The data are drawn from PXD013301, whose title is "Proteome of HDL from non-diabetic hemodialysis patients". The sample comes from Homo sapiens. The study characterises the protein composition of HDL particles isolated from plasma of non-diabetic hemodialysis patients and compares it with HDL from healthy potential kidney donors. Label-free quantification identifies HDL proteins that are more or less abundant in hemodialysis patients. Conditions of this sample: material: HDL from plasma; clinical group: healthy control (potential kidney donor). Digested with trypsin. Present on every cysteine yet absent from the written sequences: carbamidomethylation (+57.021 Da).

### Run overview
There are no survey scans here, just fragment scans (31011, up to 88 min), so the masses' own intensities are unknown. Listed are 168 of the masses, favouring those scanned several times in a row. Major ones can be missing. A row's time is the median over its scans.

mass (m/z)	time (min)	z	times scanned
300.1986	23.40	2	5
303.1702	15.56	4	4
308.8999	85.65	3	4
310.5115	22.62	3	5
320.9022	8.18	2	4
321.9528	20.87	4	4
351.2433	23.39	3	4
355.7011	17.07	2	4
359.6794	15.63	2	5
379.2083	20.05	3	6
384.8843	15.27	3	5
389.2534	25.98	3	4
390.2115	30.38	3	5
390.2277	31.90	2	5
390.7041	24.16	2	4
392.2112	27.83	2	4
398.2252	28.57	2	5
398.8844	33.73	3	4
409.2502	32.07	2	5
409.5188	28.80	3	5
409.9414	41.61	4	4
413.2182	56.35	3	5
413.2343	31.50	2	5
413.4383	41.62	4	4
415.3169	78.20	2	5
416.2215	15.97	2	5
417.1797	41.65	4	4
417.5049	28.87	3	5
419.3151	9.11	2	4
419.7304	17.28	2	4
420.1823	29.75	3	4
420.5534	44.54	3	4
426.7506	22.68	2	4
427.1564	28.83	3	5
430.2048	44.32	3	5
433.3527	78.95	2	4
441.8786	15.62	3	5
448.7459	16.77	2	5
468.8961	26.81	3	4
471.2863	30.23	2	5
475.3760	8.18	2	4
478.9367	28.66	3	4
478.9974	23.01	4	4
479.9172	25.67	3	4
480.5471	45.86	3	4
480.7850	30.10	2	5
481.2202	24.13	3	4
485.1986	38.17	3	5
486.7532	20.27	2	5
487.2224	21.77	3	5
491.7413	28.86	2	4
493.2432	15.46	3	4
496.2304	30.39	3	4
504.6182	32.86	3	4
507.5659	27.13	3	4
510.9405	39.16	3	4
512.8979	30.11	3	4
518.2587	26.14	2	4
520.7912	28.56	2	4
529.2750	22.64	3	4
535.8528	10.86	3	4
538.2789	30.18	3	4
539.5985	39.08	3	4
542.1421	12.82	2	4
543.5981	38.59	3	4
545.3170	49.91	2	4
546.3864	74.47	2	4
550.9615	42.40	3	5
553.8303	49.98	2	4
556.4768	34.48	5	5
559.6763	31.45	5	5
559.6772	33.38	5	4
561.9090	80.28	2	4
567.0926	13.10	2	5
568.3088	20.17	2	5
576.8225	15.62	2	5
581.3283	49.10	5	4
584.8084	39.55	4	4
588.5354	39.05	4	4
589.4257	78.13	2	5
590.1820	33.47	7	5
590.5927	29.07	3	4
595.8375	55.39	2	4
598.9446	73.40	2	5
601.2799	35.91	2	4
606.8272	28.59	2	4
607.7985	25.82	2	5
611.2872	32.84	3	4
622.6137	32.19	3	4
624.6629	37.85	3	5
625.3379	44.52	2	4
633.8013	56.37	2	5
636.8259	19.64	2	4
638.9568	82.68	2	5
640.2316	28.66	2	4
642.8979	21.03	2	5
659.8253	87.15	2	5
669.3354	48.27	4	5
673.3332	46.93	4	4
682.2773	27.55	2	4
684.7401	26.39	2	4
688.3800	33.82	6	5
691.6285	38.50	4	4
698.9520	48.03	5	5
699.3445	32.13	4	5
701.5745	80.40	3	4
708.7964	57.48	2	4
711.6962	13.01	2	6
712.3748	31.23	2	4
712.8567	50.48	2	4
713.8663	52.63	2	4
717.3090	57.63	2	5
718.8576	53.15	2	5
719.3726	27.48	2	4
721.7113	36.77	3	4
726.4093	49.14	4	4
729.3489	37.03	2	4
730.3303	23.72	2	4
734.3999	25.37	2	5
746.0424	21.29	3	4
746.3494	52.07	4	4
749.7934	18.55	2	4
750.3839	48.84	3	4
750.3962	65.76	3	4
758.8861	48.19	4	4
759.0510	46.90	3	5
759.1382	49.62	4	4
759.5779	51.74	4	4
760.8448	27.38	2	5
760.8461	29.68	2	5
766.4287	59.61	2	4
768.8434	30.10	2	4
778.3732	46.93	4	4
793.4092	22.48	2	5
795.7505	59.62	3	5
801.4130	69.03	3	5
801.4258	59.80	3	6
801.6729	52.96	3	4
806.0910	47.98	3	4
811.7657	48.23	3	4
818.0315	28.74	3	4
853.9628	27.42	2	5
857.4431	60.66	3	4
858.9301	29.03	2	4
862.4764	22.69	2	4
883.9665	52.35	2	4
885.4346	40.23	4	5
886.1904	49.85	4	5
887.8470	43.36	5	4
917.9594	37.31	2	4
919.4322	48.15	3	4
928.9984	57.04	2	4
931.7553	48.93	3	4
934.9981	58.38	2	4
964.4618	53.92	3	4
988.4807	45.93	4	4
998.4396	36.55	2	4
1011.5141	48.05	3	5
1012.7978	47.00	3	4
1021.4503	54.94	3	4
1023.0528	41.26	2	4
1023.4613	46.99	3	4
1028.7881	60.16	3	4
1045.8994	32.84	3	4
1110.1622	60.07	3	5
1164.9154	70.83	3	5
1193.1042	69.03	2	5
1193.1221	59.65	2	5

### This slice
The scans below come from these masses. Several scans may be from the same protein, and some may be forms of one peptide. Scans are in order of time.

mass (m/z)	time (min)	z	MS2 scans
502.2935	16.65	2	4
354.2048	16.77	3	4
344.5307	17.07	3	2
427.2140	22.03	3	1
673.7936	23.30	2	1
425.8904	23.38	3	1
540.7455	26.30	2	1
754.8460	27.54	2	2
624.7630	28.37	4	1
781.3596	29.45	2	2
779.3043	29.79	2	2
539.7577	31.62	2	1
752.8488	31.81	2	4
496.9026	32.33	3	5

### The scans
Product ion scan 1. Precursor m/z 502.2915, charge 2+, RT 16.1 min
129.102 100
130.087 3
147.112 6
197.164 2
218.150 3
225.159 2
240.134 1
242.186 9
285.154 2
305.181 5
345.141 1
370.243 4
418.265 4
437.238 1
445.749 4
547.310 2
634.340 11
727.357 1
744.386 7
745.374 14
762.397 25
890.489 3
Top candidate: IKQSELSAK
How sure: 0.99
Protein: Apolipoprotein C-I (APOC1, P02654)
Assignments: 129.10 is y1-H2O | 130.09 is y1-NH3 | 147.11 is y1 | 218.15 is y2 | 225.16 is b2-NH3 | 242.19 is b2 | 305.18 is y3 | 345.14 is int. QSE | 370.24 is b3 | 418.27 is y4 | 437.24 is y8-NH3++ | 445.75 is y8++ | 547.31 is y5 | 634.34 is y6 | 744.39 is y7-H2O | 745.37 is y7-NH3 | 762.40 is y7 | 890.49 is y8

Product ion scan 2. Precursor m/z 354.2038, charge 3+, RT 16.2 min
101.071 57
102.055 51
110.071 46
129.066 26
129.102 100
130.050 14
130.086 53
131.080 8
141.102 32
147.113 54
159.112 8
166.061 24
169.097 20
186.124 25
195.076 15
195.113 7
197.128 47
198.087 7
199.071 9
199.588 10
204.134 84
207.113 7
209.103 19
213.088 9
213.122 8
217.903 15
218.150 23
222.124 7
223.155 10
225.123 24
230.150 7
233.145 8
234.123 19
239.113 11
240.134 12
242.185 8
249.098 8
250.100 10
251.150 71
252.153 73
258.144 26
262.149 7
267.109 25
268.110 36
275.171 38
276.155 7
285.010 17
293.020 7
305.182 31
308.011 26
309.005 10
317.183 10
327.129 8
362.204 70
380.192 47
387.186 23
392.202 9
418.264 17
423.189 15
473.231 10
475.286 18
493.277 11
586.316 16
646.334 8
Top candidate: no reliable match

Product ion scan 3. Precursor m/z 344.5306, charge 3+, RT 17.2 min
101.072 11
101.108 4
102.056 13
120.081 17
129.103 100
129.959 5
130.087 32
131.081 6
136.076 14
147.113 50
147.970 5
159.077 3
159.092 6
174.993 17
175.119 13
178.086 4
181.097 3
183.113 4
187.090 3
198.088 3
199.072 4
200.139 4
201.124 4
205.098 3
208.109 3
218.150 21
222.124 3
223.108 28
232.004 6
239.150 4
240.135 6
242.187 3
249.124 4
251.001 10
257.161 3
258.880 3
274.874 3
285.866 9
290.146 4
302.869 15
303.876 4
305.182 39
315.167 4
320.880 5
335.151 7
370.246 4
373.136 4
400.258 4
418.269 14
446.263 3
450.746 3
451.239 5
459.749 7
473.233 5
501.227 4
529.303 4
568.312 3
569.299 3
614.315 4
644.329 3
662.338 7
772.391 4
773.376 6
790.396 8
Against scan 1, the neutral mass is about 28.00 Da heavier. The peaks in common include scan 1's b2, b3, y1, y2, y3 and y4. Shifted by that mass, divided by the ion's charge: that scan's y6 to 662.34, y7 to 790.40, y8++ to 459.75.
Top candidate: IKQS[Formyl]ELSAK
How sure: 0.90
Protein: Apolipoprotein C-I (APOC1, P02654)
Assignments: 101.07 is Imm-Q | 101.11 is Imm-K | 102.06 is Imm-E | 129.10 is y1-H2O | 130.09 is y1-NH3 | 147.11 is y1 | 200.14 is y2-H2O | 201.12 is y2-NH3 | 218.15 is y2 | 242.19 is b2 | 305.18 is y3 | 370.25 is b3 | 373.14 is int. QS[Formyl]E | 400.26 is y4-H2O | 418.27 is y4 | 450.75 is y8-H2O++ | 451.24 is y8-NH3++ | 459.75 is y8++ | 529.30 is y5-H2O | 614.32 is b5 | 644.33 is y6-H2O | 662.34 is y6 | 772.39 is y7-H2O | 773.38 is y7-NH3 | 790.40 is y7

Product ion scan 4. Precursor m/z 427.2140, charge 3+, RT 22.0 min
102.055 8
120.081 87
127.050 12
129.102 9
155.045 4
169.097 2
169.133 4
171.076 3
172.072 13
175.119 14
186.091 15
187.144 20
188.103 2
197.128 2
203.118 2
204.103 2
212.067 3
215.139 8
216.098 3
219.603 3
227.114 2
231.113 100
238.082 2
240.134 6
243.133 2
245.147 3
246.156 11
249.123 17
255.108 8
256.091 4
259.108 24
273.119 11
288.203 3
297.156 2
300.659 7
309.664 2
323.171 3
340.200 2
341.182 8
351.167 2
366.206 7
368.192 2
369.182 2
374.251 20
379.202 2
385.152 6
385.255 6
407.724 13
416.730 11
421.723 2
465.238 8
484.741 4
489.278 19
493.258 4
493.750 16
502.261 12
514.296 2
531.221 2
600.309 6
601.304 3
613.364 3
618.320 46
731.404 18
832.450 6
Top candidate: EFGNTLEDKAR
How sure: 0.99
Protein: Apolipoprotein C-I (APOC1, P02654)
Assignments: 102.06 is a1 | 120.08 is Imm-F | 172.07 is int. GN | 175.12 is y1 | 187.14 is int. TL-CO | 188.10 is int. NT-CO | 197.13 is int. TL-H2O | 215.14 is int. TL | 216.10 is int. NT | 243.13 is int. LE | 246.16 is y2 | 249.12 is a2 | 255.11 is int. GNT-H2O | 259.11 is b2-H2O | 273.12 is int. GNT | 300.66 is y5-H2O++ | 309.66 is y5++ | 366.21 is y6++ | 374.25 is y3 | 407.72 is y7-H2O++ | 416.73 is y7++ | 465.24 is y8-NH3++ | 489.28 is y4 | 493.26 is y9-H2O++ | 493.75 is y9-NH3++ | 502.26 is y9++ | 531.22 is b5-H2O | 600.31 is y5-H2O | 618.32 is y5 | 731.40 is y6 | 832.45 is y7

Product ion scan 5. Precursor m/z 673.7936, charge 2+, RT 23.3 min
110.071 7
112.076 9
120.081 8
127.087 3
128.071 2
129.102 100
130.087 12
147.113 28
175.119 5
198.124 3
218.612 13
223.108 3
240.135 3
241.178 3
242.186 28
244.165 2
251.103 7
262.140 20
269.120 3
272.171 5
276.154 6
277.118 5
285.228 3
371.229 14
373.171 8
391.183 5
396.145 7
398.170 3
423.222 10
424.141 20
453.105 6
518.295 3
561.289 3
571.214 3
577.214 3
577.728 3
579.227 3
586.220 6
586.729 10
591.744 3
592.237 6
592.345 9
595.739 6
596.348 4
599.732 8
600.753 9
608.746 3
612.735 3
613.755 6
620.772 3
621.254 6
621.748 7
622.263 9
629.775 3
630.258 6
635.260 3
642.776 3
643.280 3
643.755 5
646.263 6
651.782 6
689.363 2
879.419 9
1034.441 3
Top candidate: LKEFGNTLEDK, carrying an iron(III) ion in place of three protons (+52.911 Da) at an undetermined site
How sure: 0.90
Protein: Apolipoprotein C-I (APOC1, P02654)
Assignments: 120.08 is Imm-F | 129.10 is y1-H2O | 130.09 is y1-NH3 | 147.11 is y1 | 242.19 is b2 | 262.14 is y2 | 373.17 is y3-H2O | 391.18 is y3 | 396.15 is a3 | 424.14 is b3 | 571.21 is b4

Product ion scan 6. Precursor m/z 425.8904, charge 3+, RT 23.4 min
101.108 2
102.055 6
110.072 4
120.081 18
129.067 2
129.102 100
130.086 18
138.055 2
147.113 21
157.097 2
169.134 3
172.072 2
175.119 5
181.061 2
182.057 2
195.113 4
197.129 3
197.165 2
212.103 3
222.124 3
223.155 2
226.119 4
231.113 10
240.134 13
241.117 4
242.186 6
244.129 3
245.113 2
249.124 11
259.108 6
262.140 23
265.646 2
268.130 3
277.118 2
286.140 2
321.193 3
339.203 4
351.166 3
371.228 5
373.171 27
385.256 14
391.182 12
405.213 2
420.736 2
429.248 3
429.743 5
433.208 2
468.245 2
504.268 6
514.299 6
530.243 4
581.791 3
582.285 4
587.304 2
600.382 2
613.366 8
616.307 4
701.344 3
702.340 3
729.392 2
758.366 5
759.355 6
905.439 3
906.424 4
Top candidate: none found

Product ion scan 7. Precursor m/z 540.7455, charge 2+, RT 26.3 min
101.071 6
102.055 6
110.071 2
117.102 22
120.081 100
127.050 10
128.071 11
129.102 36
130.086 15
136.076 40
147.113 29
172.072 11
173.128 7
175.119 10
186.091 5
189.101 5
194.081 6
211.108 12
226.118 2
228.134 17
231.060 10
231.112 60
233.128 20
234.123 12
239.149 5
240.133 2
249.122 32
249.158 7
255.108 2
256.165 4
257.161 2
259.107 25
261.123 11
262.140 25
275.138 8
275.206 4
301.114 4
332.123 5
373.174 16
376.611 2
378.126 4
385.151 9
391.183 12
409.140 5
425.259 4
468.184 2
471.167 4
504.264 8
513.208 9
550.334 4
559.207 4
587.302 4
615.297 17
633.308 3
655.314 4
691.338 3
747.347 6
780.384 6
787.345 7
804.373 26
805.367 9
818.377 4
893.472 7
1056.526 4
Relative to scan 5, this peptide measures about 266.10 Da lighter. Shared peaks include that scan's y1, y2 and y3.
Top candidate: EFGNT[Formyl]LEDK
How sure: 0.90
Protein: Apolipoprotein C-I (APOC1, P02654)
Assignments: 102.06 is a1 | 120.08 is Imm-F | 129.10 is y1-H2O | 130.09 is y1-NH3 | 147.11 is y1 | 172.07 is int. GN | 249.12 is a2 | 259.11 is b2-H2O | 262.14 is y2 | 301.11 is int. GNT[Formyl] | 373.17 is y3-H2O | 391.18 is y3 | 504.26 is y4 | 615.30 is y5-H2O | 633.31 is y5 | 747.35 is y6 | 787.35 is y7-NH3 | 804.37 is y7

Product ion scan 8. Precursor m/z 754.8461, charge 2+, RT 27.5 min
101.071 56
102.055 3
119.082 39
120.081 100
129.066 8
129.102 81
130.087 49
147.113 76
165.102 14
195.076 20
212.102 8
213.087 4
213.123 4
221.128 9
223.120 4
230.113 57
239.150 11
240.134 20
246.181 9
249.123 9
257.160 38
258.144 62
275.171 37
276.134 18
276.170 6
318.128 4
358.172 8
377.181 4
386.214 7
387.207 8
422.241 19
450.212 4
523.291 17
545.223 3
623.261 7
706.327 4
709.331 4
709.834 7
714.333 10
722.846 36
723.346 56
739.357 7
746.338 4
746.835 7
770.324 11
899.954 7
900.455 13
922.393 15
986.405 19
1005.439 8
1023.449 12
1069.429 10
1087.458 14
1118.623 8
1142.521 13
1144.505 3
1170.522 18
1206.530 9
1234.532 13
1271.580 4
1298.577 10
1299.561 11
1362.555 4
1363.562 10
Top candidate: M[Oxidation]REW[Trp->Kynurenin]FSETFQK
How sure: 0.85
Protein: Apolipoprotein C-I (APOC1, P02654)
Assignments: 101.07 is Imm-Q | 102.06 is Imm-E | 120.08 is Imm-F | 129.10 is y1-H2O | 130.09 is y1-NH3 | 147.11 is y1 | 257.16 is y2-H2O | 258.14 is y2-NH3 | 275.17 is y2 | 318.13 is int. SET | 377.18 is int. TFQ | 422.24 is y3 | 523.29 is y4 | 623.26 is b4 | 706.33 is b5-CH4SO | 722.85 is parent-CH4SO++ | 723.35 is parent-CH4SO++ 13C | 739.36 is y6 | 746.34 is parent-NH3++ | 746.84 is parent-NH3++ 13C | 770.32 is b5 | 986.41 is b7 | 1023.45 is b8-CH4SO | 1069.43 is b8-H2O | 1087.46 is b8 | 1170.52 is b9-CH4SO | 1206.53 is a9 | 1234.53 is b9 | 1298.58 is b10-CH4SO | 1362.56 is b10

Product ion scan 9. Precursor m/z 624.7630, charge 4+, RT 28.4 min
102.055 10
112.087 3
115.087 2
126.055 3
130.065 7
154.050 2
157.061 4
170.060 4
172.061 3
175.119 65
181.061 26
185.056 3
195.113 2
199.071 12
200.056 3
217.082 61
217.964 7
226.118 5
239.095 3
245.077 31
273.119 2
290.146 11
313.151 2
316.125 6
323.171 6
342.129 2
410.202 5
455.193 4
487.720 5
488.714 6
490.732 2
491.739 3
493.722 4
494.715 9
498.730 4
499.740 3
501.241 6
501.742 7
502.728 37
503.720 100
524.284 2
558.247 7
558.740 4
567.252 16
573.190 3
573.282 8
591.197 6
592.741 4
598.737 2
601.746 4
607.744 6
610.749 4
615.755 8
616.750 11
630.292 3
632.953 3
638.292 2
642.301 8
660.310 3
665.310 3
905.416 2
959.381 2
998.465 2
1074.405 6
Top candidate: unidentified

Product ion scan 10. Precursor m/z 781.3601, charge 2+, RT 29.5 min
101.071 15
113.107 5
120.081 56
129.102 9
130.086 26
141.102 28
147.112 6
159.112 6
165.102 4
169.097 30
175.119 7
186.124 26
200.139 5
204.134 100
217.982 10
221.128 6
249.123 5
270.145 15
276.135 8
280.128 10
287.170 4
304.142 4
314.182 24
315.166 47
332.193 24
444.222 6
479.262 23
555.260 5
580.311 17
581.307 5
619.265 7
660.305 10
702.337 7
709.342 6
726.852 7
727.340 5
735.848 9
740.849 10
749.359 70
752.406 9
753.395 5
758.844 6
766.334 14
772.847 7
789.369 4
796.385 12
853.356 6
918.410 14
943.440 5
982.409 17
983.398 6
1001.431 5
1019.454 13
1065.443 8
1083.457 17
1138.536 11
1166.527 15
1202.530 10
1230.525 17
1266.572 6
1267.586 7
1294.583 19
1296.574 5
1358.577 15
Top candidate: no peptide assigned

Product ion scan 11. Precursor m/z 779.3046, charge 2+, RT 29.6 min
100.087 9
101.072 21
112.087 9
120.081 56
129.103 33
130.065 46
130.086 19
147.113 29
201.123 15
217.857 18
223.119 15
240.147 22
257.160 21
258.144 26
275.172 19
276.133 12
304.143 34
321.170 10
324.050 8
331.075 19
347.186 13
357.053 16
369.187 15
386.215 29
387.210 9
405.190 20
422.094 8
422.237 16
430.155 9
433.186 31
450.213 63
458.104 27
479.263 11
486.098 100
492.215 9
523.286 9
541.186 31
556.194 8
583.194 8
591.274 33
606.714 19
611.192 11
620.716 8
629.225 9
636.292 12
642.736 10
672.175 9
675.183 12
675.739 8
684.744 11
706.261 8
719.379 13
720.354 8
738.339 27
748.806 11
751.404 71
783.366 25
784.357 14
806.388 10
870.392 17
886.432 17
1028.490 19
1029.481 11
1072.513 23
Relative to scan 8, this peptide measures about 48.92 Da heavier. The peaks in common include that scan's y1, y2, y3 and y4. Moved by the same mass: scan 8's b4 to 672.18.
Top candidate: M[Oxidation]REWFSETFQK plus an iron(III) ion in place of three protons (+52.911 Da), site not determined
How sure: 0.90
Protein: Apolipoprotein C-I (APOC1, P02654)
Assignments: 101.07 is Imm-Q | 112.09 is Imm-R-NH3 | 120.08 is Imm-F | 129.10 is y1-H2O | 130.09 is y1-NH3 | 147.11 is y1 | 240.15 is b2-CH4SO | 257.16 is y2-H2O | 258.14 is y2-NH3 | 275.17 is y2 | 304.14 is b2 | 422.24 is y3 | 458.10 is a3 | 486.10 is b3 | 523.29 is y4 | 672.18 is b4 | 706.26 is b10++ | 886.43 is y7 | 1072.51 is y8

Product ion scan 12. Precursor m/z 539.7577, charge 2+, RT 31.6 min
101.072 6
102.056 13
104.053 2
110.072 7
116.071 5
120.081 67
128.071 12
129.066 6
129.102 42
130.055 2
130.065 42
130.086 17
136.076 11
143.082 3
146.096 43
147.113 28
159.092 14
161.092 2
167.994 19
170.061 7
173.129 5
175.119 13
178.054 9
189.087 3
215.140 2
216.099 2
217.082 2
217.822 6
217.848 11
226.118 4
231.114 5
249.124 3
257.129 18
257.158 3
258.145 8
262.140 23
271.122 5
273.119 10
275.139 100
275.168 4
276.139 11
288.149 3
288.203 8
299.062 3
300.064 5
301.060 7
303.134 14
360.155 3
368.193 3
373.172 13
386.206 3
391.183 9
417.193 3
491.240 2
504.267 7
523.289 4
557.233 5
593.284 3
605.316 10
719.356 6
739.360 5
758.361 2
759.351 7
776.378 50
Against scan 7, the neutral mass is about 1.98 Da lighter. Shared peaks include scan 7's y1, y2, y3 and y4.
Top candidate: [Delta:H(2)C(2)]-EFGNTLEDK
How sure: 0.85
Protein: Apolipoprotein C-I (APOC1, P02654)
Assignments: 102.06 is Imm-E | 120.08 is Imm-F | 128.07 is a1 | 129.10 is y1-H2O | 130.09 is y1-NH3 | 147.11 is y1 | 215.14 is int. TL | 216.10 is int. NT | 262.14 is y2 | 273.12 is int. GNT | 275.14 is a2 | 303.13 is b2 | 360.16 is b3 | 373.17 is y3-H2O | 386.21 is int. GNTL | 391.18 is y3 | 504.27 is y4 | 557.23 is b5-H2O | 605.32 is y5 | 719.36 is y6 | 758.36 is y7-H2O | 759.35 is y7-NH3 | 776.38 is y7

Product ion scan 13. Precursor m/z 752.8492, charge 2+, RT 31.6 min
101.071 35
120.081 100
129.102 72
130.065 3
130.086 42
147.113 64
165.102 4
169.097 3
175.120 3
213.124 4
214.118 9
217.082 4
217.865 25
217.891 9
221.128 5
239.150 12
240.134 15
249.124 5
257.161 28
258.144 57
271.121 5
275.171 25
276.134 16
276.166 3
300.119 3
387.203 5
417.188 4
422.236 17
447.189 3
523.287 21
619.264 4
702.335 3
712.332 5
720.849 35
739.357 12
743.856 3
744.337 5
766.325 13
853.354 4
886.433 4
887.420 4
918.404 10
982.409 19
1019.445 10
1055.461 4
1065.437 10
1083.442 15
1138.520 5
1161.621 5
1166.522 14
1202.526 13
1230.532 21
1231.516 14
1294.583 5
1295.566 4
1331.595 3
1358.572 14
Against scan 8, this peptide measures about 3.99 Da lighter. Shared peaks include scan 8's y1, y2, y3, y4 and y6. Shifted by that mass: scan 8's b4 to 619.26, b5 to 766.33, b7 to 982.41, b8 to 1083.44, b9 to 1230.53.
Top candidate: M[Oxidation]REWFSETFQK
How sure: 0.60
Other possibilities: MREW[Oxidation]FSETFQK, probability 0.35
The doubt is over which residue is modified.
Protein: Apolipoprotein C-I (APOC1, P02654)
Assignments (top candidate): 101.07 is Imm-Q | 120.08 is Imm-F | 129.10 is y1-H2O | 130.09 is y1-NH3 | 147.11 is y1 | 217.08 is int. SE | 221.13 is int. TF-CO | 249.12 is int. TF | 257.16 is y2-H2O | 258.14 is y2-NH3 | 275.17 is y2 | 276.13 is int. FQ | 422.24 is y3 | 523.29 is y4 | 619.26 is b4 | 702.34 is b5-CH4SO | 720.85 is parent-CH4SO++ | 739.36 is y6 | 743.86 is parent-H2O++ | 744.34 is parent-NH3++ | 766.33 is b5 | 853.35 is b6 | 886.43 is y7 | 918.40 is b7-CH4SO | 982.41 is b7 | 1055.46 is a8 | 1065.44 is b8-H2O | 1083.44 is b8 | 1166.52 is b9-CH4SO | 1202.53 is a9 | 1230.53 is b9 | 1294.58 is b10-CH4SO | 1358.57 is b10

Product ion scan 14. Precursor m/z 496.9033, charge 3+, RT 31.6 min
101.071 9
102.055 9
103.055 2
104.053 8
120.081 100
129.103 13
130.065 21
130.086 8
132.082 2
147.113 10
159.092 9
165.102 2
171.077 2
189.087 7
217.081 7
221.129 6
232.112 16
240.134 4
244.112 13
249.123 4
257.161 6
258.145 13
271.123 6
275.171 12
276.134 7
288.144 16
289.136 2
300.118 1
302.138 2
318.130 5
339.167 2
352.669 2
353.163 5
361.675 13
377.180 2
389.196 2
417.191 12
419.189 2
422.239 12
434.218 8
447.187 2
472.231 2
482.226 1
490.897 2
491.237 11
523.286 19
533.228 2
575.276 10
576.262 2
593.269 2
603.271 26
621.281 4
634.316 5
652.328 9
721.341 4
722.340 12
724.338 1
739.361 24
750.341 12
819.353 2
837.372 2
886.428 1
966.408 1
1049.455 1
Relative to scan 8, the neutral mass is about 19.99 Da lighter. Recurring here: scan 8's y1, y2, y3, y4 and y6. Shifted by that mass: that scan's b4 to 603.27, b5 to 750.34, b7 to 966.41.
Top candidate: MREWFSETFQK
How sure: 0.99
Protein: Apolipoprotein C-I (APOC1, P02654)
Assignments: 101.07 is Imm-Q | 102.06 is Imm-E | 104.05 is Imm-M | 120.08 is Imm-F | 129.10 is y1-H2O | 130.09 is y1-NH3 | 147.11 is y1 | 159.09 is Imm-W | 189.09 is int. SE-CO | 217.08 is int. SE | 221.13 is int. TF-CO | 249.12 is int. TF | 257.16 is y2-H2O | 258.15 is y2-NH3 | 271.12 is b2-NH3 | 275.17 is y2 | 276.13 is int. FQ | 300.12 is int. SET-H2O | 302.14 is b4++ | 318.13 is int. SET | 361.68 is y6-NH3++ | 377.18 is int. TFQ | 389.20 is a3 | 417.19 is b3 | 419.19 is b6++ | 422.24 is y3 | 472.23 is int. REW | 490.90 is parent-H2O+++ | 523.29 is y4 | 575.28 is a4 | 603.27 is b4 | 634.32 is y5-H2O | 652.33 is y5 | 722.34 is y6-NH3 | 739.36 is y6 | 750.34 is b5 | 819.35 is b6-H2O | 837.37 is b6 | 886.43 is y7 | 966.41 is b7 | 1049.46 is b8-H2O

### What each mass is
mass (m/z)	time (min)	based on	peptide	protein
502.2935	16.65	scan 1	IKQSELSAK	APOC1
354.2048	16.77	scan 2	unassigned	-
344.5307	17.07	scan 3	IKQS[Formyl]ELSAK	APOC1
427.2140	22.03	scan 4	EFGNTLEDKAR	APOC1
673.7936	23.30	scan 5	LKEFGNTLEDK with an iron(III) ion in place of three protons (+52.911 Da); the site is not settled	APOC1
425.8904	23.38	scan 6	unassigned	-
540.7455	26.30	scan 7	EFGNT[Formyl]LEDK	APOC1
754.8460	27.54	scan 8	M[Oxidation]REW[Trp->Kynurenin]FSETFQK	APOC1
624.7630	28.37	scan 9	unassigned	-
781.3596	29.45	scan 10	unassigned	-
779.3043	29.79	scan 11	M[Oxidation]REWFSETFQK with an iron(III) ion in place of three protons (+52.911 Da) (unlocalised)	APOC1
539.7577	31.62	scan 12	[Delta:H(2)C(2)]-EFGNTLEDK	APOC1
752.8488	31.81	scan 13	M[Oxidation]REWFSETFQK (site uncertain)	APOC1
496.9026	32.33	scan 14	MREWFSETFQK	APOC1

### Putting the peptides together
- Scans 1, 3, 4, 5, 7, 8, 11, 12, 13 and 14: 5 peptides of Apolipoprotein C-I (APOC1, P02654). These scans cover residues 37-49 and 55-74 of its 83 residues.